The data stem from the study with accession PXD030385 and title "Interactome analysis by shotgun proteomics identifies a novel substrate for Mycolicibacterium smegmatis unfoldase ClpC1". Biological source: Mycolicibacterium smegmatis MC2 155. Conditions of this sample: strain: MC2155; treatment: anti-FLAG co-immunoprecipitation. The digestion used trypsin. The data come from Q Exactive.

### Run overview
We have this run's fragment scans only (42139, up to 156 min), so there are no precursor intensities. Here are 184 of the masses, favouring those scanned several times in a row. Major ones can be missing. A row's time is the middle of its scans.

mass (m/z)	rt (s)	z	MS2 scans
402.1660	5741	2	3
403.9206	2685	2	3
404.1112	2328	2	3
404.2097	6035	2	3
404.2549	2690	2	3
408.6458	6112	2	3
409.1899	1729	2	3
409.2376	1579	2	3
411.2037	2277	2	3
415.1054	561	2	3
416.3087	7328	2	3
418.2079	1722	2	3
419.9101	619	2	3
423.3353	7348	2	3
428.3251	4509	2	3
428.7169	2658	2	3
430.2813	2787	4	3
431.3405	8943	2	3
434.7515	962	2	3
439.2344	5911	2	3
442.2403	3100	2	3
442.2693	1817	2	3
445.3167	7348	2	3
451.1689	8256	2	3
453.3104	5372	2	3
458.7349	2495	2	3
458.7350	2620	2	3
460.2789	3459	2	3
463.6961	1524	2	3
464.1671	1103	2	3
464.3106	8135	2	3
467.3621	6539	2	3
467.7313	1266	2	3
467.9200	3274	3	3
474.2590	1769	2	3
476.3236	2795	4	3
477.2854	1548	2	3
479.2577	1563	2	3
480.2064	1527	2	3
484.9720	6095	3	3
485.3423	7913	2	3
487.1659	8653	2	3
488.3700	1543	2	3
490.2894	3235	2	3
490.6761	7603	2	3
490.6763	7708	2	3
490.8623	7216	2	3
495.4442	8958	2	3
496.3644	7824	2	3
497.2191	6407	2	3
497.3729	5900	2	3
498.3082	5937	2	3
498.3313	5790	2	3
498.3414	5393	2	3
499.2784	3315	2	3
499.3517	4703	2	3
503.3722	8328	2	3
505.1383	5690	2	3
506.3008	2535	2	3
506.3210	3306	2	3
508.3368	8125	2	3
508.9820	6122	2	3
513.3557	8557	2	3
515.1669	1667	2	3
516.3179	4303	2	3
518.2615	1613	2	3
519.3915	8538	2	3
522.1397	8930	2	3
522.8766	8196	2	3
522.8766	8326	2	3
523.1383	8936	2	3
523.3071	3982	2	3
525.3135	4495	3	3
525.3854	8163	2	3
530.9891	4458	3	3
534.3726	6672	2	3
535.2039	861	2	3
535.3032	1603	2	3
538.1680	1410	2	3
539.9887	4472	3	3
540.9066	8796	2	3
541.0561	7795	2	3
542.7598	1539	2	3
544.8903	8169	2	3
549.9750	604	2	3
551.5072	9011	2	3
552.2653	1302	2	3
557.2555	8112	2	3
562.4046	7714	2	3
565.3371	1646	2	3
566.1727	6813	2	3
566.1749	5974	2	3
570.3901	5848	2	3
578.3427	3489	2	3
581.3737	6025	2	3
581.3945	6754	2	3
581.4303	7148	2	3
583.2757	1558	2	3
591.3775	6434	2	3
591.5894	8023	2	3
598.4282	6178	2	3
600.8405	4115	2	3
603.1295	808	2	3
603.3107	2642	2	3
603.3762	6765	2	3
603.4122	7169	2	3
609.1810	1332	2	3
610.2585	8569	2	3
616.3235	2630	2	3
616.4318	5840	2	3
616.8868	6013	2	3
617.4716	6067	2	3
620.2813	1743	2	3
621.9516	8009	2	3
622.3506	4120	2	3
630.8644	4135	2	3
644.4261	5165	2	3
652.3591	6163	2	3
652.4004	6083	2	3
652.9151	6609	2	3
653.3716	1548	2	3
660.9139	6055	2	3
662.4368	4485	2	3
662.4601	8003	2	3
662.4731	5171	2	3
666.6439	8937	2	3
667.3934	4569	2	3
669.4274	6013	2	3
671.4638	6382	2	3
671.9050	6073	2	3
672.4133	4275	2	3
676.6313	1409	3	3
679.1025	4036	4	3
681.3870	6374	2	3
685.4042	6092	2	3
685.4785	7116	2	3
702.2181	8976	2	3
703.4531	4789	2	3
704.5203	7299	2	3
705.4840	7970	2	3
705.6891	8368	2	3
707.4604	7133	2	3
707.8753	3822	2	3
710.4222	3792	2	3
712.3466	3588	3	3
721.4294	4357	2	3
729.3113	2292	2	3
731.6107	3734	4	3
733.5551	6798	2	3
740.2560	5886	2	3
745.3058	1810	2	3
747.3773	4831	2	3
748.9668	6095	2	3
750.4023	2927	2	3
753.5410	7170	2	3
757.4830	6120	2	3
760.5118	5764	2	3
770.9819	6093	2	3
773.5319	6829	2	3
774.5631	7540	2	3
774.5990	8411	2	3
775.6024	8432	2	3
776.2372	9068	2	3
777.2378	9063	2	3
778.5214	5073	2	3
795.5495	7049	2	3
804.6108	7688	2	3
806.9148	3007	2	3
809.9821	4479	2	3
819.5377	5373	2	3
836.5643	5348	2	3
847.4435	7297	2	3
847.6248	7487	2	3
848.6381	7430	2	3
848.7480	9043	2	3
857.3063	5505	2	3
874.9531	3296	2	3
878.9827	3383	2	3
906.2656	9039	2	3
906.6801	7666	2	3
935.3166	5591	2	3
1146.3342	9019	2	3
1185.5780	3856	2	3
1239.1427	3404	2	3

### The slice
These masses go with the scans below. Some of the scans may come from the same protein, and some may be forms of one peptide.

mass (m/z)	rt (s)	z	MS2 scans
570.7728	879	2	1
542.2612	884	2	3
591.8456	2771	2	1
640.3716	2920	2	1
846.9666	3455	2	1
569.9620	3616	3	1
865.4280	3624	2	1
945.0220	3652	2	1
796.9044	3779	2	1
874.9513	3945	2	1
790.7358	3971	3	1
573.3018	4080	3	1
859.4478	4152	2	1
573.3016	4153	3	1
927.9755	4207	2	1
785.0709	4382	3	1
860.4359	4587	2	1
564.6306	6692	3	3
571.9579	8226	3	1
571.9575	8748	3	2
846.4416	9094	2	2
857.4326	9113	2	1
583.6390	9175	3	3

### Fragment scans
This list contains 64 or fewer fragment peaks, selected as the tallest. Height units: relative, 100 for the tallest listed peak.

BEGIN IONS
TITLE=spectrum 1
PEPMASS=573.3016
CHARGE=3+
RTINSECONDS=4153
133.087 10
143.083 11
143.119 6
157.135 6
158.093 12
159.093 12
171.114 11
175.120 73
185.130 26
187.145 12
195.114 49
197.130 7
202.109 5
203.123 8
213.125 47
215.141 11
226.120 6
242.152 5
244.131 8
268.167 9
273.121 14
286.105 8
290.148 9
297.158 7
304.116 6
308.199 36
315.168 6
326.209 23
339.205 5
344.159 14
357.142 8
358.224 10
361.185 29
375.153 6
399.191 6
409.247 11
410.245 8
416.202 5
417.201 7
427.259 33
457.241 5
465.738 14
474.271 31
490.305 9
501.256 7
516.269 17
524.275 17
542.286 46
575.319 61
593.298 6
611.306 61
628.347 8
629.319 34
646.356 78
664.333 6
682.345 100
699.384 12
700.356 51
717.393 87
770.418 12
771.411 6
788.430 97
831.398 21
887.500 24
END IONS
Candidates:
- [Delta:H(2)C(2)]-VSITDSAMVAAATLADR - fairly high
Protein: ATP-dependent Clp protease ATP-binding subunit ClpC1 (clpC1, A0R574)
Assigned peaks: 143.083 = AA internal | 143.119 = VA-CO internal | 158.093 = y1-NH3 | 171.114 = VA internal | 175.120 = y1 | 185.130 = a2 | 187.145 = IT-CO internal | 195.114 = b2-H2O | 197.130 = IT-H2O internal | 213.125 = b2 | 215.141 = IT internal | 226.120 = AAT-H2O internal | 242.152 = VAA internal | 244.131 = AAT internal | 273.121 = y2-NH3 | 286.105 = TDS-H2O internal | 290.148 = y2 | 304.116 = TDS internal | 308.199 = b3-H2O | 315.168 = y6-NH3++ | 326.209 = b3 | 344.159 = y3-NH3 | 361.185 = y3 | 375.153 = TDSA internal | 409.247 = b4-H2O | 417.201 = SITD internal | 427.259 = b4 | 457.241 = y4-NH3 | 474.271 = y4 | 501.256 = y10-NH3++ | 524.275 = b5-H2O | 542.286 = b5 | 575.319 = y5 | 611.306 = b6-H2O | 628.347 = y6-H2O | 629.319 = b6 | 646.356 = y6 | 682.345 = b7-H2O | 699.384 = y7-H2O | 700.356 = b7 | 717.393 = y7 | 770.418 = y8-H2O | 771.411 = y8-NH3 | 788.430 = y8 | 831.398 = b8 | 887.500 = y9

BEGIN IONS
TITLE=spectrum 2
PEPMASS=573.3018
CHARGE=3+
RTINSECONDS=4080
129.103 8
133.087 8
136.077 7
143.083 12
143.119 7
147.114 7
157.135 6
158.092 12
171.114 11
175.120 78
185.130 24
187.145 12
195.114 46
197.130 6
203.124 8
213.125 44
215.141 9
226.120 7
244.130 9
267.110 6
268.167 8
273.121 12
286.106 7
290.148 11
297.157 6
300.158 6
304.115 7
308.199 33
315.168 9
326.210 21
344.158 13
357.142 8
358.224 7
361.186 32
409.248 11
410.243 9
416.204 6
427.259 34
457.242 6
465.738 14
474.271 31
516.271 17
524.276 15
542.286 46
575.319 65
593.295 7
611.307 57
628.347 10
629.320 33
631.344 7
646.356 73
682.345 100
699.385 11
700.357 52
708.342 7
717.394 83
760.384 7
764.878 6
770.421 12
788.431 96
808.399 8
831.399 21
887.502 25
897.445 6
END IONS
Same precursor as scan 1. The peaks in common include that scan's y2, y3, y4, y5, y6, y7, y8 and y9.
Candidates:
- [Delta:H(2)C(2)]-VSITDSAMVAAATLADR - fairly high
Protein: ATP-dependent Clp protease ATP-binding subunit ClpC1 (clpC1, A0R574)
Assigned peaks: 143.083 = AA internal | 143.119 = VA-CO internal | 158.092 = y1-NH3 | 171.114 = VA internal | 175.120 = y1 | 185.130 = a2 | 187.145 = IT-CO internal | 195.114 = b2-H2O | 197.130 = IT-H2O internal | 213.125 = b2 | 215.141 = IT internal | 226.120 = AAT-H2O internal | 244.130 = AAT internal | 273.121 = y2-NH3 | 286.106 = TDS-H2O internal | 290.148 = y2 | 300.158 = LAD internal | 304.115 = TDS internal | 308.199 = b3-H2O | 315.168 = y6-NH3++ | 326.210 = b3 | 344.158 = y3-NH3 | 361.186 = y3 | 409.248 = b4-H2O | 427.259 = b4 | 457.242 = y4-NH3 | 474.271 = y4 | 524.276 = b5-H2O | 542.286 = b5 | 575.319 = y5 | 611.307 = b6-H2O | 628.347 = y6-H2O | 629.320 = b6 | 646.356 = y6 | 682.345 = b7-H2O | 699.385 = y7-H2O | 700.357 = b7 | 717.394 = y7 | 770.421 = y8-H2O | 788.431 = y8 | 831.399 = b8 | 887.502 = y9

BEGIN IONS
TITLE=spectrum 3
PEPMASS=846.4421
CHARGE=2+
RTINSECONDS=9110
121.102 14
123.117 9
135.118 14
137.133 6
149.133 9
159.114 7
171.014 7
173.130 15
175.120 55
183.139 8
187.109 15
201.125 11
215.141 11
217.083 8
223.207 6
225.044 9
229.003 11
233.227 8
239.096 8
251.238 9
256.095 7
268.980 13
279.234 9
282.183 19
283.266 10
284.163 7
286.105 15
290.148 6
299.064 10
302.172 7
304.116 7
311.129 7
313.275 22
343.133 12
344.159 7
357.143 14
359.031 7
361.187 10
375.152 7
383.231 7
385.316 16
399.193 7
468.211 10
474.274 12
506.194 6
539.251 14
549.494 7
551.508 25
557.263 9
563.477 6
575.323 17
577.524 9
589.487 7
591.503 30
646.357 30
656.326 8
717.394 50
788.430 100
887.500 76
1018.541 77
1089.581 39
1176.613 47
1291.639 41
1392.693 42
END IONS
Against scan 1, the neutral mass is about 26.01 Da lighter. Shared peaks include scan 1's y2, y3, y4, y5, y6, y7, y8 and y9. Shifted by that mass: that scan's b2 to 187.109.
Candidates:
- VSITDSAMVAAATLADR - high
Protein: ATP-dependent Clp protease ATP-binding subunit ClpC1 (clpC1, A0R574)
Assigned peaks: 159.114 = a2 | 173.130 = SI-CO internal | 175.120 = y1 | 187.109 = b2 | 201.125 = SI internal | 215.141 = IT internal | 217.083 = TD internal | 282.183 = b3-H2O | 284.163 = SIT-H2O internal | 286.105 = TDS-H2O internal | 290.148 = y2 | 302.172 = SIT internal | 304.116 = TDS internal | 344.159 = y3-NH3 | 361.187 = y3 | 375.152 = TDSA internal | 383.231 = b4-H2O | 474.274 = y4 | 575.323 = y5 | 646.357 = y6 | 656.326 = b7-H2O | 717.394 = y7 | 788.430 = y8 | 887.500 = y9 | 1018.541 = y10 | 1089.581 = y11 | 1176.613 = y12 | 1291.639 = y13 | 1392.693 = y14

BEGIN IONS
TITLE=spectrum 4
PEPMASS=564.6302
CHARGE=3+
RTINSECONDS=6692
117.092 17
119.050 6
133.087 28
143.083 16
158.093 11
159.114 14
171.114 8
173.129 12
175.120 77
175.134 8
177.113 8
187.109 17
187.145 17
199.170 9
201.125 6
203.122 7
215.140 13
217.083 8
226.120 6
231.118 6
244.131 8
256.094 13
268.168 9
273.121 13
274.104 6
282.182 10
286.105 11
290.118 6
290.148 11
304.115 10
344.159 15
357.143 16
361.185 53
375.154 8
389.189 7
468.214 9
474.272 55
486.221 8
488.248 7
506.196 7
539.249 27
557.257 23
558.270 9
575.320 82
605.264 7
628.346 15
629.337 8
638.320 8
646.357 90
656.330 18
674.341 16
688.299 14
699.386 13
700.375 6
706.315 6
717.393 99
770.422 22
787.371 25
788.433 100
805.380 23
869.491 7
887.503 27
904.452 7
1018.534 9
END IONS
The same neutral mass as scan 3, at another charge, but 40 min earlier. Shared peaks include that scan's y3, y4, y5, y6, y7, y8, y9 and y10.
Candidates:
- VSITDSAMVAAATLADR - high
Protein: ATP-dependent Clp protease ATP-binding subunit ClpC1 (clpC1, A0R574)
Assigned peaks: 143.083 = AA internal | 158.093 = y1-NH3 | 159.114 = a2 | 171.114 = VA internal | 173.129 = SI-CO internal | 175.120 = y1 | 187.109 = b2 | 187.145 = IT-CO internal | 201.125 = SI internal | 203.122 = MV-CO internal | 215.140 = IT internal | 217.083 = TD internal | 226.120 = AAT-H2O internal | 231.118 = MV internal | 244.131 = AAT internal | 256.094 = DSA-H2O internal | 273.121 = y2-NH3 | 274.104 = DSA internal | 282.182 = b3-H2O | 286.105 = TDS-H2O internal | 290.118 = SAM internal | 290.148 = y2 | 304.115 = TDS internal | 344.159 = y3-NH3 | 361.185 = y3 | 375.154 = TDSA internal | 389.189 = SAMV internal | 474.272 = y4 | 575.320 = y5 | 628.346 = y6-H2O | 646.357 = y6 | 656.330 = b7-H2O | 674.341 = b7 | 699.386 = y7-H2O | 717.393 = y7 | 770.422 = y8-H2O | 787.371 = b8-H2O | 788.433 = y8 | 805.380 = b8 | 869.491 = y9-H2O | 887.503 = y9 | 904.452 = b9 | 1018.534 = y10

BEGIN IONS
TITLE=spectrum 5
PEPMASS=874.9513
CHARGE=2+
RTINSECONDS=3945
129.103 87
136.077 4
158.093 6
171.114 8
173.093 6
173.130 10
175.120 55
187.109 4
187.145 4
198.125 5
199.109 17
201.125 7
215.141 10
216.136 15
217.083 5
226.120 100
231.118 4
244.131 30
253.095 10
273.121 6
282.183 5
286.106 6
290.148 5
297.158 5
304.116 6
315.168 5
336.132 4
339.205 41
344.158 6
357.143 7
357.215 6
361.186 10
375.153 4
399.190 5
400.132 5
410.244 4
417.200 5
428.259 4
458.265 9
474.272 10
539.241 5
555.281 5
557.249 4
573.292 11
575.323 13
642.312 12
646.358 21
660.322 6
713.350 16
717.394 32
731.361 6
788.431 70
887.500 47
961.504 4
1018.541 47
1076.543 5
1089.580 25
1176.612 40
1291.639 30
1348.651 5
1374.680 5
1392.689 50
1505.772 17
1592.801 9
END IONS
Compared with scan 3, the neutral mass is about 57.02 Da heavier. The peaks in common include that scan's y7, y8, y9, y10, y11, y12, y13 and y14. Moved by the same mass: that scan's b2 to 244.131.
Candidates:
- [Carbamidomethyl]-VSITDSAMVAAATLADR - fairly high
Protein: ATP-dependent Clp protease ATP-binding subunit ClpC1 (clpC1, A0R574)
Assigned peaks: 129.103 = a1 | 158.093 = y1-NH3 | 171.114 = VA internal | 173.093 = AT internal | 173.130 = SI-CO internal | 175.120 = y1 | 187.145 = IT-CO internal | 201.125 = SI internal | 215.141 = IT internal | 216.136 = a2 | 217.083 = TD internal | 226.120 = b2-H2O | 231.118 = MV internal | 244.131 = b2 | 273.121 = y2-NH3 | 286.106 = TDS-H2O internal | 290.148 = y2 | 304.116 = TDS internal | 315.168 = AAAT internal | 339.205 = b3-H2O | 344.158 = y3-NH3 | 357.215 = b3 | 361.186 = y3 | 375.153 = TDSA internal | 417.200 = SITD internal | 458.265 = b4 | 474.272 = y4 | 555.281 = b5-H2O | 573.292 = b5 | 575.323 = y5 | 642.312 = b6-H2O | 646.358 = y6 | 660.322 = b6 | 713.350 = b7-H2O | 717.394 = y7 | 731.361 = b7 | 788.431 = y8 | 887.500 = y9 | 1018.541 = y10 | 1089.580 = y11 | 1176.612 = y12 | 1291.639 = y13 | 1374.680 = y14-H2O | 1392.689 = y14 | 1505.772 = y15 | 1592.801 = y16

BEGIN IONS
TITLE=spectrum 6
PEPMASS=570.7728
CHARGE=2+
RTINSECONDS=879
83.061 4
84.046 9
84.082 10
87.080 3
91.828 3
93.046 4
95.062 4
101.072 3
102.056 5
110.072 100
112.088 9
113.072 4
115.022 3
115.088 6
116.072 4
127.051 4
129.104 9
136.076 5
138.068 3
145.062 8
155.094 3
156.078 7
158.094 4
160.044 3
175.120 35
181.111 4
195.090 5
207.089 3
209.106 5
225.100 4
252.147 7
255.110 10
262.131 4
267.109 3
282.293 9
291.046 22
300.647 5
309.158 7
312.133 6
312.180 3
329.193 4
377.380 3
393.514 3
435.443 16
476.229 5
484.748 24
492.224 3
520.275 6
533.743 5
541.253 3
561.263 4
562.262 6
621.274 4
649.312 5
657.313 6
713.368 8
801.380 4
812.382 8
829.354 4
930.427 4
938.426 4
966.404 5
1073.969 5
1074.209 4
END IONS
Candidates:
- [Carbamidomethyl]-DRYEAHHR - medium
- D[Carbamidomethyl]RYEAHHR - very low
The peaks do not settle the modification site.
Protein: ATP-dependent Clp protease ATP-binding subunit ClpC1 (clpC1, A0R574)
Assigned peaks under the best match: 84.046 = imm(E-H2O) | 102.056 = imm(E) | 110.072 = imm(H) | 112.088 = imm(R-NH3) | 136.076 = imm(Y) | 145.062 = a1 | 158.094 = y1-NH3 | 175.120 = y1 | 181.111 = AH-CO internal | 209.106 = AH internal | 312.133 = b2-NH3 | 312.180 = y2 | 476.229 = y7-NH3++ | 484.748 = y7++ | 492.224 = b3 | 520.275 = y4 | 562.262 = precursor-NH3++ | 621.274 = b4 | 649.312 = y5 | 812.382 = y6 | 829.354 = b6 | 938.426 = a7 | 966.404 = b7

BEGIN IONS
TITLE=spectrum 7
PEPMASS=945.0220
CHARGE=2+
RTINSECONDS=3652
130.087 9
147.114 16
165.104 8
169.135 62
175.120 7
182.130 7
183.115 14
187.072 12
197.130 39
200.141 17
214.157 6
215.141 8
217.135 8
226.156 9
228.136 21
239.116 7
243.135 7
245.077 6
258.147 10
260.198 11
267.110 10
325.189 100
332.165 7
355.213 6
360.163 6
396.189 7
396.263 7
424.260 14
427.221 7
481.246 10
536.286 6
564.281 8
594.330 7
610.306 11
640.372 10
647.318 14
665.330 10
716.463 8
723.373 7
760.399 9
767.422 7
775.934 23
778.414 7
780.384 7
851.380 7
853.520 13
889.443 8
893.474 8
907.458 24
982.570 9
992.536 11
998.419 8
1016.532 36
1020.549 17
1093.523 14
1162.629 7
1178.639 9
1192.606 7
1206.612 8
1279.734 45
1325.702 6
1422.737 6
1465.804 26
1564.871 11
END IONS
Candidates:
- PVQVGEPTVEHTIEILK - fairly high
Protein: ATP-dependent Clp protease ATP-binding subunit ClpC1 (clpC1, A0R574)
Assigned peaks: 130.087 = y1-NH3 | 147.114 = y1 | 169.135 = a2 | 187.072 = GE internal | 197.130 = b2 | 200.141 = VQ-CO internal | 215.141 = TI internal | 228.136 = VQ internal | 239.116 = HT internal | 243.135 = IE internal | 260.198 = y2 | 267.110 = EH internal | 325.189 = b3 | 396.263 = a4 | 424.260 = b4 | 427.221 = EPTV internal | 481.246 = EHTI internal | 564.281 = PTVEH internal | 640.372 = y11++ | 665.330 = PTVEHT internal | 716.463 = y6 | 853.520 = y7 | 982.570 = y8 | 1279.734 = y11 | 1465.804 = y13 | 1564.871 = y14

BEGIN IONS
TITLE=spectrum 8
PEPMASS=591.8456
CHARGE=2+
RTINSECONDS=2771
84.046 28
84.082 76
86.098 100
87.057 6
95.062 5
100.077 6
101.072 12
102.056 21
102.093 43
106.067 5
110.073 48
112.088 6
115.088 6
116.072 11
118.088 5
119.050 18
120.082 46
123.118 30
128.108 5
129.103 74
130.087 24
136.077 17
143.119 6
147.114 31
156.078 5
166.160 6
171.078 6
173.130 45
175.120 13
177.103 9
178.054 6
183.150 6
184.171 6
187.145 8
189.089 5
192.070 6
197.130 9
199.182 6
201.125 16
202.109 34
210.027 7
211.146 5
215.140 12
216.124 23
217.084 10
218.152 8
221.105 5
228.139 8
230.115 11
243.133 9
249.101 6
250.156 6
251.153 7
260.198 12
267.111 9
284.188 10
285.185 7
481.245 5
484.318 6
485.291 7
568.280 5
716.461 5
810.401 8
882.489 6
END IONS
Against scan 7, this peptide measures about 706.35 Da lighter. Shared peaks include scan 7's y1, y2 and y6.
Candidates:
- TVEHTIEILK - fairly high
Protein: ATP-dependent Clp protease ATP-binding subunit ClpC1 (clpC1, A0R574)
Assigned peaks: 84.046 = imm(E-H2O) | 84.082 = imm(K-NH3) | 86.098 = imm(L/I) | 102.056 = imm(E) | 110.073 = imm(H) | 129.103 = y1-H2O | 130.087 = y1-NH3 | 147.114 = y1 | 173.130 = a2 | 201.125 = b2 | 260.198 = y2 | 481.245 = EHTI internal | 484.318 = y4-H2O | 568.280 = b5 | 716.461 = y6 | 810.401 = b7

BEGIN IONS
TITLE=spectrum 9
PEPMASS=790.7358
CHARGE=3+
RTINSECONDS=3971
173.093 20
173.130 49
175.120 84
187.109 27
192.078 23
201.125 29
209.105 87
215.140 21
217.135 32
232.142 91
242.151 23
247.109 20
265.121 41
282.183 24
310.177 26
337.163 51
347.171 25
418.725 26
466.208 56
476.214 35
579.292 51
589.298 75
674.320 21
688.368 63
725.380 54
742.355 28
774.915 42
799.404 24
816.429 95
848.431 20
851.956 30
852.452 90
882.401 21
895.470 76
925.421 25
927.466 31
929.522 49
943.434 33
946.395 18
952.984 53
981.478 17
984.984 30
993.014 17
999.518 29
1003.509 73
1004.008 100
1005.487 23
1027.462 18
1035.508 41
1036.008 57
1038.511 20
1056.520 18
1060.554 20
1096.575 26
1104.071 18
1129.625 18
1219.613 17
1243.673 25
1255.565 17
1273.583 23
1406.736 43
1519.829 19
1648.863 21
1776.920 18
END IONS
Candidates:
- VSITDSAM[Oxidation]VAAATLADRYINDR selected as M+1 - fairly high
Protein: ATP-dependent Clp protease ATP-binding subunit ClpC1 (clpC1, A0R574)
Assigned peaks: 175.120 = y1 | 187.109 = b2 | 282.183 = b3-H2O | 418.725 = y6++ | 725.380 = y13++ | 774.915 = y14++ | 816.429 = y15-CH4SO++ | 848.431 = y15++ | 895.470 = y17-CH4SO++ | 927.466 = y17++ | 952.984 = y18-CH4SO++ | 984.984 = y18++ | 1003.509 = y19-CH4SO++ | 1004.008 = y19-CH4SO++ isotope | 1005.487 = y8-NH3 | 1035.508 = y19++ | 1036.008 = y19++ isotope | 1219.613 = y10-NH3

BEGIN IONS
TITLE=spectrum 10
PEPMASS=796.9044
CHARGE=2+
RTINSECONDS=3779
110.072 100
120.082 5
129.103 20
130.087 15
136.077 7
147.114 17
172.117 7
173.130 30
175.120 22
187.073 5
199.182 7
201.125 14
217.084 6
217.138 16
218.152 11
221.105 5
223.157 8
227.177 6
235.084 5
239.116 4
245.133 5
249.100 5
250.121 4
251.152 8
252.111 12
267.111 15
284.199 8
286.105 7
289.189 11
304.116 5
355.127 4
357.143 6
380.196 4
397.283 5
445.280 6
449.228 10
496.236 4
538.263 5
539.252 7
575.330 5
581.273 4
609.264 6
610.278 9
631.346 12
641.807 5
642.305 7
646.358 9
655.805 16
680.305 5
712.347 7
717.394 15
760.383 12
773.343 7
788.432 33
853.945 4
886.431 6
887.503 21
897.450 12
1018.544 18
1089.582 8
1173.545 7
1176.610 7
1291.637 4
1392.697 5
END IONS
Against scan 4, this peptide measures about 99.07 Da lighter. Shared peaks include scan 4's y1, y6, y7, y8, y9 and y10.
Candidates:
- SITDSAMVAAATLADR - high
Protein: ATP-dependent Clp protease ATP-binding subunit ClpC1 (clpC1, A0R574)
Assigned peaks: 173.130 = a2 | 175.120 = y1 | 201.125 = b2 | 286.105 = TDS-H2O internal | 304.116 = TDS internal | 646.358 = y6 | 717.394 = y7 | 788.432 = y8 | 887.503 = y9 | 1018.544 = y10 | 1089.582 = y11 | 1176.610 = y12 | 1291.637 = y13 | 1392.697 = y14

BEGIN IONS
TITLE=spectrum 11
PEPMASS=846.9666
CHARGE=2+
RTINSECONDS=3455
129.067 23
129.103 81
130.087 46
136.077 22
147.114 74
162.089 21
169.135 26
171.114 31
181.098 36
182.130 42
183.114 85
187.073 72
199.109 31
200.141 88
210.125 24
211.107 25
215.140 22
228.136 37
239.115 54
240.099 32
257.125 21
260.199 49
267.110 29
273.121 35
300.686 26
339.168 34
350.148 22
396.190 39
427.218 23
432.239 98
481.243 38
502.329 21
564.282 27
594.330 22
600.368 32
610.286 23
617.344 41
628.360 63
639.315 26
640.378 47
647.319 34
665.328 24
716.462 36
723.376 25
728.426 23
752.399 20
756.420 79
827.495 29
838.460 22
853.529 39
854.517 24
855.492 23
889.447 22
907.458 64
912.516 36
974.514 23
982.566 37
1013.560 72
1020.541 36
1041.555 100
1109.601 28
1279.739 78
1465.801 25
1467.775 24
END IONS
Compared with scan 7, the neutral mass is about 196.11 Da lighter. The peaks in common include that scan's y1, y2, y6, y7, y8, y11, y11++ and y13.
Candidates:
- QVGEPTVEHTIEILK - high
Protein: ATP-dependent Clp protease ATP-binding subunit ClpC1 (clpC1, A0R574)
Assigned peaks: 129.103 = y1-H2O | 130.087 = y1-NH3 | 147.114 = y1 | 200.141 = a2 | 210.125 = b2-H2O | 211.107 = b2-NH3 | 228.136 = b2 | 260.199 = y2 | 396.190 = b4-H2O | 481.243 = EHTI internal | 502.329 = y4 | 564.282 = PTVEH internal | 640.378 = y11++ | 665.328 = PTVEHT internal | 716.462 = y6 | 838.460 = precursor-NH3++ | 853.529 = y7 | 982.566 = y8 | 1279.739 = y11 | 1465.801 = y13

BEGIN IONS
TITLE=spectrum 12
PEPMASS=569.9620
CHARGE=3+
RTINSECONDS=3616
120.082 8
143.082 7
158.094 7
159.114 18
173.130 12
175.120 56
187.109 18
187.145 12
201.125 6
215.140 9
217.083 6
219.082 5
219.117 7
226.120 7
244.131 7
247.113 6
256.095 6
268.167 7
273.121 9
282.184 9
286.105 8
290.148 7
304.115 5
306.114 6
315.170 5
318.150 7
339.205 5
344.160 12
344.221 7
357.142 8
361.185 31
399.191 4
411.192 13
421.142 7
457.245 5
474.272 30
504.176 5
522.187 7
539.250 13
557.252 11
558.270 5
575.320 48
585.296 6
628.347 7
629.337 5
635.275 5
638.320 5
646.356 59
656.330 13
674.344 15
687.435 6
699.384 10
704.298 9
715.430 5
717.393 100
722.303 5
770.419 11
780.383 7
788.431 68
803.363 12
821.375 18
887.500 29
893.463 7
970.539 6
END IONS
Against scan 3, the neutral mass is about 15.99 Da heavier. Shared peaks include scan 3's y2, y3, y4, y5, y6, y7, y8 and y9.
Candidates:
- VSITDSAM[Oxidation]VAAATLADR - high
Protein: ATP-dependent Clp protease ATP-binding subunit ClpC1 (clpC1, A0R574)
Assigned peaks: 143.082 = AA internal | 158.094 = y1-NH3 | 159.114 = a2 | 173.130 = SI-CO internal | 175.120 = y1 | 187.109 = b2 | 187.145 = IT-CO internal | 201.125 = SI internal | 215.140 = IT internal | 217.083 = TD internal | 219.082 = AM[Oxidation] internal | 219.117 = M[Oxidation]V-CO internal | 226.120 = AAT-H2O internal | 244.131 = AAT internal | 247.113 = M[Oxidation]V internal | 273.121 = y2-NH3 | 282.184 = b3-H2O | 286.105 = TDS-H2O internal | 290.148 = y2 | 304.115 = TDS internal | 306.114 = SAM[Oxidation] internal | 315.170 = y6-NH3++ | 318.150 = AM[Oxidation]V internal | 344.160 = y3-NH3 | 361.185 = y3 | 421.142 = DSAM[Oxidation] internal | 457.245 = y4-NH3 | 474.272 = y4 | 575.320 = y5 | 585.296 = b6-H2O | 628.347 = y6-H2O | 646.356 = y6 | 656.330 = b7-H2O | 674.344 = b7 | 699.384 = y7-H2O | 717.393 = y7 | 770.419 = y8-H2O | 788.431 = y8 | 803.363 = b8-H2O | 821.375 = b8 | 887.500 = y9 | 970.539 = y10-CH4SO

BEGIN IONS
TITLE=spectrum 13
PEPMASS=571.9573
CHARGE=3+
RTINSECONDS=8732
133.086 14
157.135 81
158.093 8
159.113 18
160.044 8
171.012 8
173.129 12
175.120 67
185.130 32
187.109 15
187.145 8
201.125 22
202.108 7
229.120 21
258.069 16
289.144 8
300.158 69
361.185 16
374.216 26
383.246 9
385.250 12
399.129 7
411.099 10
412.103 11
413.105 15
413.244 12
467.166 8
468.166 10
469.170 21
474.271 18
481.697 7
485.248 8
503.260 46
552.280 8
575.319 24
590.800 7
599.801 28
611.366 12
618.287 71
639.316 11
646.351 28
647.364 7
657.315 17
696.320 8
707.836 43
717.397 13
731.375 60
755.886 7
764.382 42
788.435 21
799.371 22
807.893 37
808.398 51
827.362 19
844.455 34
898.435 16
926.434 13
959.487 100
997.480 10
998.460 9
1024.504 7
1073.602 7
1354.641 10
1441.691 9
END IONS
Against scan 3, the neutral mass is about 21.98 Da heavier. Recurring here: that scan's b2, y1, y3, y4, y5, y6, y7 and y8.
Candidates:
- VSITDSAMVAAATLADR plus a sodium ion in place of a proton (+21.982 Da), site not determined - fairly high
Protein: ATP-dependent Clp protease ATP-binding subunit ClpC1 (clpC1, A0R574)
Assigned peaks: 158.093 = y1-NH3 | 159.113 = a2 | 175.120 = y1 | 187.109 = b2 | 300.158 = LAD internal | 361.185 = y3 | 474.271 = y4 | 575.319 = y5 | 646.351 = y6 | 657.315 = y13++ | 696.320 = b7 | 707.836 = y14++ | 717.397 = y7 | 764.382 = y15++ | 788.435 = y8 | 799.371 = a8 | 807.893 = y16++ | 808.398 = y16++ isotope | 827.362 = b8 | 898.435 = a9 | 926.434 = b9 | 997.480 = b10

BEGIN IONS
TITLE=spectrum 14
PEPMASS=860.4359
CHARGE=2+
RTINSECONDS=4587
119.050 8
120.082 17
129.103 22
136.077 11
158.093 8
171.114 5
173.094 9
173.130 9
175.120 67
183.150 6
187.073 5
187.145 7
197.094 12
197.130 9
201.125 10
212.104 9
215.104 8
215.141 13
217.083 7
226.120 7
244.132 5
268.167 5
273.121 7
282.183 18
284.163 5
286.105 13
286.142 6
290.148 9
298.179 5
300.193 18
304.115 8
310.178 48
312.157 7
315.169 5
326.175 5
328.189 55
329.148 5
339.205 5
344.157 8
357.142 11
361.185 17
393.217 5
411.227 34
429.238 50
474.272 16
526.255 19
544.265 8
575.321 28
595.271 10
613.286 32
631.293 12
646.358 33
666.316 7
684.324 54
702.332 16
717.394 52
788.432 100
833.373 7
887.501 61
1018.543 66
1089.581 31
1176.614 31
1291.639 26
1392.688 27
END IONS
Compared with scan 3, this peptide measures about 27.99 Da heavier. The peaks in common include that scan's y7, y8, y9, y10, y11, y12, y13 and y14.
Candidates:
- [Formyl]-VSITDSAMVAAATLADR - fairly high
Protein: ATP-dependent Clp protease ATP-binding subunit ClpC1 (clpC1, A0R574)
Assigned peaks: 158.093 = y1-NH3 | 171.114 = VA internal | 173.094 = AT internal | 173.130 = SI-CO internal | 175.120 = y1 | 187.073 = AD internal | 187.145 = IT-CO internal | 197.094 = b2-H2O | 197.130 = IT-H2O internal | 201.125 = SI internal | 215.104 = b2 | 215.141 = IT internal | 217.083 = TD internal | 226.120 = AAT-H2O internal | 244.132 = AAT internal | 273.121 = y2-NH3 | 286.105 = TDS-H2O internal | 290.148 = y2 | 300.193 = a3 | 304.115 = TDS internal | 310.178 = b3-H2O | 315.169 = AAAT internal | 328.189 = b3 | 344.157 = y3-NH3 | 361.185 = y3 | 411.227 = b4-H2O | 429.238 = b4 | 474.272 = y4 | 526.255 = b5-H2O | 544.265 = b5 | 575.321 = y5 | 613.286 = b6-H2O | 631.293 = b6 | 646.358 = y6 | 684.324 = b7-H2O | 702.332 = b7 | 717.394 = y7 | 788.432 = y8 | 833.373 = b8 | 887.501 = y9 | 1018.543 = y10 | 1089.581 = y11 | 1176.614 = y12 | 1291.639 = y13 | 1392.688 = y14

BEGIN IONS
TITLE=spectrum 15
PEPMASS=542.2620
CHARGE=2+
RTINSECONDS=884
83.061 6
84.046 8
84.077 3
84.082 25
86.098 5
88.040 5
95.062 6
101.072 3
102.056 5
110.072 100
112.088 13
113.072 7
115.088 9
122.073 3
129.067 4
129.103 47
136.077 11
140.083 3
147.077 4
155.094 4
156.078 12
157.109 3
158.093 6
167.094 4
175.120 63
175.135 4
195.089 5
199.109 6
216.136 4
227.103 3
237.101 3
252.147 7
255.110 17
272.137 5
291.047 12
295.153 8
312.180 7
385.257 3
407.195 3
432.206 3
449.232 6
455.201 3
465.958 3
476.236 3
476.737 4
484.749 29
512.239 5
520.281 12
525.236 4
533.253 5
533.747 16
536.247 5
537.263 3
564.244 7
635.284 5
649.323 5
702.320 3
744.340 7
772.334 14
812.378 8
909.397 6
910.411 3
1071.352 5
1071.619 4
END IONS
Candidates:
- DRYEAHHR - high
Protein: ATP-dependent Clp protease ATP-binding subunit ClpC1 (clpC1, A0R574)
Assigned peaks: 84.046 = imm(E-H2O) | 88.040 = a1 | 102.056 = imm(E) | 110.072 = imm(H) | 112.088 = imm(R-NH3) | 136.077 = imm(Y) | 157.109 = y1-H2O | 158.093 = y1-NH3 | 175.120 = y1 | 255.110 = b2-NH3 | 272.137 = b2 | 295.153 = y2-NH3 | 312.180 = y2 | 432.206 = y3-NH3 | 449.232 = y3 | 455.201 = b7++ | 476.236 = y7-NH3++ | 476.737 = y7-NH3++ isotope | 484.749 = y7++ | 520.281 = y4 | 533.253 = precursor-H2O++ | 533.747 = precursor-NH3++ | 536.247 = a4 | 564.244 = b4 | 635.284 = b5 | 649.323 = y5 | 772.334 = b6 | 812.378 = y6 | 909.397 = b7

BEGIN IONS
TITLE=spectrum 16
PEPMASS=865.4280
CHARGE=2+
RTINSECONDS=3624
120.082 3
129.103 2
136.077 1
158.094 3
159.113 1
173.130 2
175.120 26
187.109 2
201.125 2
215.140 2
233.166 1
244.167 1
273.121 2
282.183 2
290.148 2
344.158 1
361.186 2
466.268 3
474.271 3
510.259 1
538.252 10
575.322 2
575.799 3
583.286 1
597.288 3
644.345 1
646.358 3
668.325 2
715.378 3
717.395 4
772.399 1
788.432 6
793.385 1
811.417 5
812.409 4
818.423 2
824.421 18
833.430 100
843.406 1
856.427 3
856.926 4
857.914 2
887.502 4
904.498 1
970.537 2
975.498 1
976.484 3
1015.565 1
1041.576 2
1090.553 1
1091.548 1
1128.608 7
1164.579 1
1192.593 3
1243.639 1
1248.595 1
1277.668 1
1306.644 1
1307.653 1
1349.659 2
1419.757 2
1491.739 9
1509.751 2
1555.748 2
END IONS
Against scan 13, the neutral mass is about 15.99 Da heavier. The peaks in common include scan 13's b2, y1, y3, y4, y5, y6, y7 and y8.
Candidates:
- VSITDSAM[Oxidation]VAAATLADR, carrying a sodium ion in place of a proton (+21.982 Da) at an undetermined site - fairly high
Protein: ATP-dependent Clp protease ATP-binding subunit ClpC1 (clpC1, A0R574)
Assigned peaks: 158.094 = y1-NH3 | 159.113 = a2 | 175.120 = y1 | 187.109 = b2 | 273.121 = y2-NH3 | 282.183 = b3-H2O | 290.148 = y2 | 344.158 = y3-NH3 | 361.186 = y3 | 474.271 = y4 | 510.259 = a5 | 538.252 = b5 | 575.322 = y5 | 646.358 = y6 | 717.395 = y7 | 788.432 = y8 | 833.430 = precursor-CH4SO++ | 856.427 = precursor-H2O++ | 856.926 = precursor-NH3++ | 887.502 = y9 | 970.537 = y10-CH4SO | 1041.576 = y11-CH4SO | 1091.548 = b12-CH4SO | 1128.608 = y12-CH4SO | 1192.593 = b13-CH4SO | 1491.739 = b16-CH4SO | 1555.748 = b16

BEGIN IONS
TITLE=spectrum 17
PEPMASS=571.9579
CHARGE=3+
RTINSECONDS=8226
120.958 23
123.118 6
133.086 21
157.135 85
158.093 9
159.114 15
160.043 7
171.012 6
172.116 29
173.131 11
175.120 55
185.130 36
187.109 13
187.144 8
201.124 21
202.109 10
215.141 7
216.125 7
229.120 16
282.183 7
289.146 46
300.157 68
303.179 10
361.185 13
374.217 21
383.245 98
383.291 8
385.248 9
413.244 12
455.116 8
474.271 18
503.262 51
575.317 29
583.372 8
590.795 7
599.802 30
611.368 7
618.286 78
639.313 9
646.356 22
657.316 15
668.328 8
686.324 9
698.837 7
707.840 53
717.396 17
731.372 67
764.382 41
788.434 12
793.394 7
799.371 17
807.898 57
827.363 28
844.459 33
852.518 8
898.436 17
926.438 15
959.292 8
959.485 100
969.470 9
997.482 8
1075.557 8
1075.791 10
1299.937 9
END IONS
The same precursor as scan 13, but 8 min earlier. Recurring here: that scan's y5, y6, y7, y8, y13++, y14++, y15++ and y16++.
Candidates:
- VSITDSAMVAAATLADR + a sodium ion in place of a proton (+21.982 Da) (site open) - fairly high
Protein: ATP-dependent Clp protease ATP-binding subunit ClpC1 (clpC1, A0R574)
Assigned peaks: 158.093 = y1-NH3 | 159.114 = a2 | 175.120 = y1 | 187.109 = b2 | 282.183 = b3-H2O | 300.157 = LAD internal | 361.185 = y3 | 474.271 = y4 | 575.317 = y5 | 646.356 = y6 | 657.316 = y13++ | 698.837 = y14-H2O++ | 707.840 = y14++ | 717.396 = y7 | 764.382 = y15++ | 788.434 = y8 | 799.371 = a8 | 807.898 = y16++ | 827.363 = b8 | 898.436 = a9 | 926.438 = b9

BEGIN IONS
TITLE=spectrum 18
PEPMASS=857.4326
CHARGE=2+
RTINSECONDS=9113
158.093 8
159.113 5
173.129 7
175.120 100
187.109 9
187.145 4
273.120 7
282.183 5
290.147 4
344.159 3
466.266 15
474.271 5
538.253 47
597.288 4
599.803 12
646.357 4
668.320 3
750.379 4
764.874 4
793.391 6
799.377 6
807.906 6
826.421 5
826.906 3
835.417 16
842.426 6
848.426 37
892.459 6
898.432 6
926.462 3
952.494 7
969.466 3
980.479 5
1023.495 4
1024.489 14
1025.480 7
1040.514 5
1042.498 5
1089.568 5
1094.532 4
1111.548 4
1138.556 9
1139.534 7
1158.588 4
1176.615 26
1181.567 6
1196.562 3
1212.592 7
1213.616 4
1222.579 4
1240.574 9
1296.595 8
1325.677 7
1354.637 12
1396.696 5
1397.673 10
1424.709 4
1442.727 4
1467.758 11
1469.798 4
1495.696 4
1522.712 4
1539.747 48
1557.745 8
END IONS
The same neutral mass as scan 13, in a different charge state, but 6 min later. The peaks in common include that scan's b2, y1, y4, y6 and y16++.
Candidates:
- VSITDSAMVAAATLADR, carrying a sodium ion in place of a proton (+21.982 Da) at an undetermined site - fairly high
Protein: ATP-dependent Clp protease ATP-binding subunit ClpC1 (clpC1, A0R574)
Assigned peaks: 158.093 = y1-NH3 | 159.113 = a2 | 175.120 = y1 | 187.109 = b2 | 273.120 = y2-NH3 | 282.183 = b3-H2O | 290.147 = y2 | 344.159 = y3-NH3 | 474.271 = y4 | 538.253 = b5 | 646.357 = y6 | 807.906 = y16++ | 848.426 = precursor-H2O++ | 1176.615 = y12 | 1222.579 = b13-H2O | 1296.595 = y13-NH3 | 1424.709 = b15 | 1539.747 = b16

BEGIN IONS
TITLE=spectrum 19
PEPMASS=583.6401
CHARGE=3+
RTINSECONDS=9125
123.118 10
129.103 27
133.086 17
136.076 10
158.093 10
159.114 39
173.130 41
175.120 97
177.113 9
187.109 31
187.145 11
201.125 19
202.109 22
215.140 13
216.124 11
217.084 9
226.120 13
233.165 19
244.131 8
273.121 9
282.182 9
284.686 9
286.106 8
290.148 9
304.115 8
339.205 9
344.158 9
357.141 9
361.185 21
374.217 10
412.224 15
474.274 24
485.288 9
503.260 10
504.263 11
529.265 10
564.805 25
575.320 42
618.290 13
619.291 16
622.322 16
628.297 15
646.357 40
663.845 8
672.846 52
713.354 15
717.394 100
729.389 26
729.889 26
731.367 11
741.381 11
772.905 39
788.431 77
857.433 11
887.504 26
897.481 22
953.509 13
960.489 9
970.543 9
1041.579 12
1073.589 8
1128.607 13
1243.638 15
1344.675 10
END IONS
The same neutral mass as scan 5, at another charge, but 86 min later. Shared peaks include scan 5's y2, y3, y4, y5, y6, y7, y8 and y9.
Candidates:
- [Carbamidomethyl]-VSITDSAMVAAATLADR - medium
Protein: ATP-dependent Clp protease ATP-binding subunit ClpC1 (clpC1, A0R574), if the peptide is right
Assigned peaks: 129.103 = a1 | 158.093 = y1-NH3 | 173.130 = SI-CO internal | 175.120 = y1 | 187.145 = IT-CO internal | 201.125 = SI internal | 215.140 = IT internal | 217.084 = TD internal | 226.120 = b2-H2O | 244.131 = b2 | 273.121 = y2-NH3 | 286.106 = TDS-H2O internal | 290.148 = y2 | 304.115 = TDS internal | 339.205 = b3-H2O | 344.158 = y3-NH3 | 361.185 = y3 | 474.274 = y4 | 575.320 = y5 | 646.357 = y6 | 713.354 = b7-H2O | 717.394 = y7 | 731.367 = b7 | 788.431 = y8 | 887.504 = y9

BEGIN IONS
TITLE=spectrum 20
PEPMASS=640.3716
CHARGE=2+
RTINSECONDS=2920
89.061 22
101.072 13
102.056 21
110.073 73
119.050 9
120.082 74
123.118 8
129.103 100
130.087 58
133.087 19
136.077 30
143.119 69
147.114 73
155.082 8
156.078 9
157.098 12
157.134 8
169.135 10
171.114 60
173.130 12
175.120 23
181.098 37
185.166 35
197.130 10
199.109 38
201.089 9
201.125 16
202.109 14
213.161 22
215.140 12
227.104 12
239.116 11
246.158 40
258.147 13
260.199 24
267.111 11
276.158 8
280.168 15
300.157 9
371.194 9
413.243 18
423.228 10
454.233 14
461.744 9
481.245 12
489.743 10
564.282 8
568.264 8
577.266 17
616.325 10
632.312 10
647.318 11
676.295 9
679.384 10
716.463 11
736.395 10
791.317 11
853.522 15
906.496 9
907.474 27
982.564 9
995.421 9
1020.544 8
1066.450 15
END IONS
Against scan 8, this peptide measures about 97.05 Da heavier. The peaks in common include scan 8's y1, y2 and y6.
Candidates:
- PTVEHTIEILK - high
Protein: ATP-dependent Clp protease ATP-binding subunit ClpC1 (clpC1, A0R574)
Assigned peaks: 102.056 = imm(E) | 110.073 = imm(H) | 129.103 = y1-H2O | 130.087 = y1-NH3 | 147.114 = y1 | 171.114 = a2 | 181.098 = b2-H2O | 199.109 = b2 | 260.199 = y2 | 280.168 = b3-H2O | 454.233 = b8++ | 481.245 = EHTI internal | 564.282 = b5 | 647.318 = b6-H2O | 716.463 = y6 | 853.522 = y7 | 982.564 = y8 | 1020.544 = b9

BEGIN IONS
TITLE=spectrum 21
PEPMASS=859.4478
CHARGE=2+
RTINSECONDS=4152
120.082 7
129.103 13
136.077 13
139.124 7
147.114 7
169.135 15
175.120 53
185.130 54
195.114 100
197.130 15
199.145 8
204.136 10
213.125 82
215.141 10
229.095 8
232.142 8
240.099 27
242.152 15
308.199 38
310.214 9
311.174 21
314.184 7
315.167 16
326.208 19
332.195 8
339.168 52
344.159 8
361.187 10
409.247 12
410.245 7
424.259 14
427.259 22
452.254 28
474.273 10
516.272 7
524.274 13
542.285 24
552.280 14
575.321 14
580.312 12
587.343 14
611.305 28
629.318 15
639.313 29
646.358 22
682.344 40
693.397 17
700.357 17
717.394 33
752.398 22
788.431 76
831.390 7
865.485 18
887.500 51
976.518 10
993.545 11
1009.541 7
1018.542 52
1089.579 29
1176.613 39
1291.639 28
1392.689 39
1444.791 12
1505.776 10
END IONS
The same neutral mass as scan 1, at another charge and at about the same time. Shared peaks include scan 1's y1, y3, y4, y5, y6, y7, y8 and y9.
Candidates:
- [Delta:H(2)C(2)]-VSITDSAMVAAATLADR - fairly high
Protein: ATP-dependent Clp protease ATP-binding subunit ClpC1 (clpC1, A0R574)
Assigned peaks: 175.120 = y1 | 185.130 = a2 | 195.114 = b2-H2O | 197.130 = IT-H2O internal | 213.125 = b2 | 215.141 = IT internal | 242.152 = VAA internal | 308.199 = b3-H2O | 315.167 = AAAT internal | 326.208 = b3 | 344.159 = y3-NH3 | 361.187 = y3 | 409.247 = b4-H2O | 427.259 = b4 | 474.273 = y4 | 524.274 = b5-H2O | 542.285 = b5 | 575.321 = y5 | 611.305 = b6-H2O | 629.318 = b6 | 646.358 = y6 | 682.344 = b7-H2O | 700.357 = b7 | 717.394 = y7 | 788.431 = y8 | 831.390 = b8 | 887.500 = y9 | 1018.542 = y10 | 1089.579 = y11 | 1176.613 = y12 | 1291.639 = y13 | 1392.689 = y14 | 1505.776 = y15

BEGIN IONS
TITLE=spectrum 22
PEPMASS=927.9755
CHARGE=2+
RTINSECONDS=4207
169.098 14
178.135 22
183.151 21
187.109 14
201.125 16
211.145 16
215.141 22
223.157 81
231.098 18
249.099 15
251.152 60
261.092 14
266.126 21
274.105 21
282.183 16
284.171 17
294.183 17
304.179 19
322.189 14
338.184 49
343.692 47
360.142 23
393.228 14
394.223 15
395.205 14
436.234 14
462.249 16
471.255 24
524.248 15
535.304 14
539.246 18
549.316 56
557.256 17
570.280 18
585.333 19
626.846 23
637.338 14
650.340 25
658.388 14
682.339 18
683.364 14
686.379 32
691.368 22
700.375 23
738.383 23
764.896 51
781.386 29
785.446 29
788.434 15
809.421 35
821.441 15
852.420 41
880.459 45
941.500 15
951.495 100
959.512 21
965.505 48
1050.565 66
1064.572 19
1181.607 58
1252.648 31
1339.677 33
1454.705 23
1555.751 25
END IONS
Relative to scan 3, this peptide measures about 163.07 Da heavier. Shared peaks include that scan's b2. Shifted by that mass: scan 3's y1 to 338.184 (y2 here), y3 to 524.248 (y4 here), y4 to 637.338 (y5 here), y5 to 738.383 (y6 here), y6 to 809.421 (y7 here).
Candidates:
- VSITDSAMVAAATLADRY - high
Protein: ATP-dependent Clp protease ATP-binding subunit ClpC1 (clpC1, A0R574)
Assigned peaks: 169.098 = b2-H2O | 187.109 = b2 | 274.105 = DSA internal | 282.183 = b3-H2O | 338.184 = y2 | 524.248 = y4 | 637.338 = y5 | 738.383 = y6 | 809.421 = y7 | 880.459 = y8 | 951.495 = y9 | 1050.565 = y10 | 1181.607 = y11 | 1252.648 = y12 | 1339.677 = y13 | 1454.705 = y14 | 1555.751 = y15

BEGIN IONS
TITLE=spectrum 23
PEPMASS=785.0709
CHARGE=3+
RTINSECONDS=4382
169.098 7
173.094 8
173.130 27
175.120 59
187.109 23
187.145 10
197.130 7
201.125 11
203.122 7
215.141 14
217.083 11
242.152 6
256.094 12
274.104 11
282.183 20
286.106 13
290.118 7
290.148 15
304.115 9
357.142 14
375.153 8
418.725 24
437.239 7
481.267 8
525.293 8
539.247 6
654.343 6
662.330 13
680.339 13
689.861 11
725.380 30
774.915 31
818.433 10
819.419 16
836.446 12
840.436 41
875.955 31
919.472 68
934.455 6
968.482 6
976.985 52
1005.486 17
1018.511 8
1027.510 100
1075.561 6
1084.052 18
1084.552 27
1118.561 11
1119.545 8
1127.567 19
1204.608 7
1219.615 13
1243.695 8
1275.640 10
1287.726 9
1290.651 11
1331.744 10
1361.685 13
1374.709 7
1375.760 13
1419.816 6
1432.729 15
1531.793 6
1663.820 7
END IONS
Relative to scan 3, the neutral mass is about 661.32 Da heavier. Shared peaks include that scan's b2, y1 and y2.
Candidates:
- VSITDSAMVAAATLADRYINDR - high
Protein: ATP-dependent Clp protease ATP-binding subunit ClpC1 (clpC1, A0R574)
Assigned peaks: 169.098 = b2-H2O | 173.094 = AT internal | 173.130 = SI-CO internal | 175.120 = y1 | 187.109 = b2 | 187.145 = IT-CO internal | 197.130 = IT-H2O internal | 201.125 = SI internal | 215.141 = IT internal | 217.083 = TD internal | 242.152 = VAA internal | 256.094 = DSA-H2O internal | 274.104 = DSA internal | 282.183 = b3-H2O | 286.106 = TDS-H2O internal | 290.118 = SAM internal | 290.148 = y2 | 304.115 = TDS internal | 375.153 = TDSA internal | 418.725 = y6++ | 654.343 = y11++ | 662.330 = y5-H2O | 680.339 = y5 | 689.861 = y12++ | 725.380 = y13++ | 774.915 = y14++ | 818.433 = y6-H2O | 819.419 = y6-NH3 | 836.446 = y6 | 840.436 = y15++ | 875.955 = y16++ | 919.472 = y17++ | 976.985 = y18++ | 1005.486 = y8-NH3 | 1018.511 = y19-H2O++ | 1027.510 = y19++ | 1084.052 = y20++ | 1084.552 = y20++ isotope | 1118.561 = y9-NH3 | 1127.567 = y21++ | 1219.615 = y10-NH3 | 1290.651 = y11-NH3 | 1361.685 = y12-NH3 | 1432.729 = y13-NH3 | 1531.793 = y14-NH3

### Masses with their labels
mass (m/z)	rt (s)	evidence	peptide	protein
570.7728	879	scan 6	[Carbamidomethyl]-DRYEAHHR (site uncertain)	clpC1
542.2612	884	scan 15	DRYEAHHR	clpC1
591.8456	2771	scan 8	TVEHTIEILK	clpC1
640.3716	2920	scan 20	PTVEHTIEILK	clpC1
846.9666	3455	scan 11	QVGEPTVEHTIEILK	clpC1
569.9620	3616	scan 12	VSITDSAM[Oxidation]VAAATLADR	clpC1
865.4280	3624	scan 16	VSITDSAM[Oxidation]VAAATLADR + a sodium ion in place of a proton (+21.982 Da) (site open)	clpC1
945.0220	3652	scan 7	PVQVGEPTVEHTIEILK	clpC1
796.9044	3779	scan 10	SITDSAMVAAATLADR	clpC1
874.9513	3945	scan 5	[Carbamidomethyl]-VSITDSAMVAAATLADR	clpC1
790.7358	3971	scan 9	VSITDSAM[Oxidation]VAAATLADRYINDR selected as M+1	clpC1
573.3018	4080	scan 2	[Delta:H(2)C(2)]-VSITDSAMVAAATLADR	clpC1
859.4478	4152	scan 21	[Delta:H(2)C(2)]-VSITDSAMVAAATLADR	clpC1
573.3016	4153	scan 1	[Delta:H(2)C(2)]-VSITDSAMVAAATLADR	clpC1
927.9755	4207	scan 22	VSITDSAMVAAATLADRY	clpC1
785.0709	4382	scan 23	VSITDSAMVAAATLADRYINDR	clpC1
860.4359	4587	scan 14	[Formyl]-VSITDSAMVAAATLADR	clpC1
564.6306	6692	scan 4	VSITDSAMVAAATLADR	clpC1
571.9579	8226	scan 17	VSITDSAMVAAATLADR with a sodium ion in place of a proton (+21.982 Da); the site is not settled	clpC1
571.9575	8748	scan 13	VSITDSAMVAAATLADR plus a sodium ion in place of a proton (+21.982 Da), site not determined	clpC1
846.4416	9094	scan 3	VSITDSAMVAAATLADR	clpC1
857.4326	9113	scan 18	VSITDSAMVAAATLADR plus a sodium ion in place of a proton (+21.982 Da), site not determined	clpC1
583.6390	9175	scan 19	[Carbamidomethyl]-VSITDSAMVAAATLADR (uncertain)	clpC1, if the peptide is right

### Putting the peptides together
- Scans 1, 2, 3, 4, 5, 6, 7, 8, 9, 10, 11, 12, 13, 14, 15, 16, 17, 18, 20, 21, 22 and 23: 9 peptides of ATP-dependent Clp protease ATP-binding subunit ClpC1 (clpC1, A0R574). These scans cover residues 344-360 and 364-393 of its 848 residues. Scan 19 may belong here too.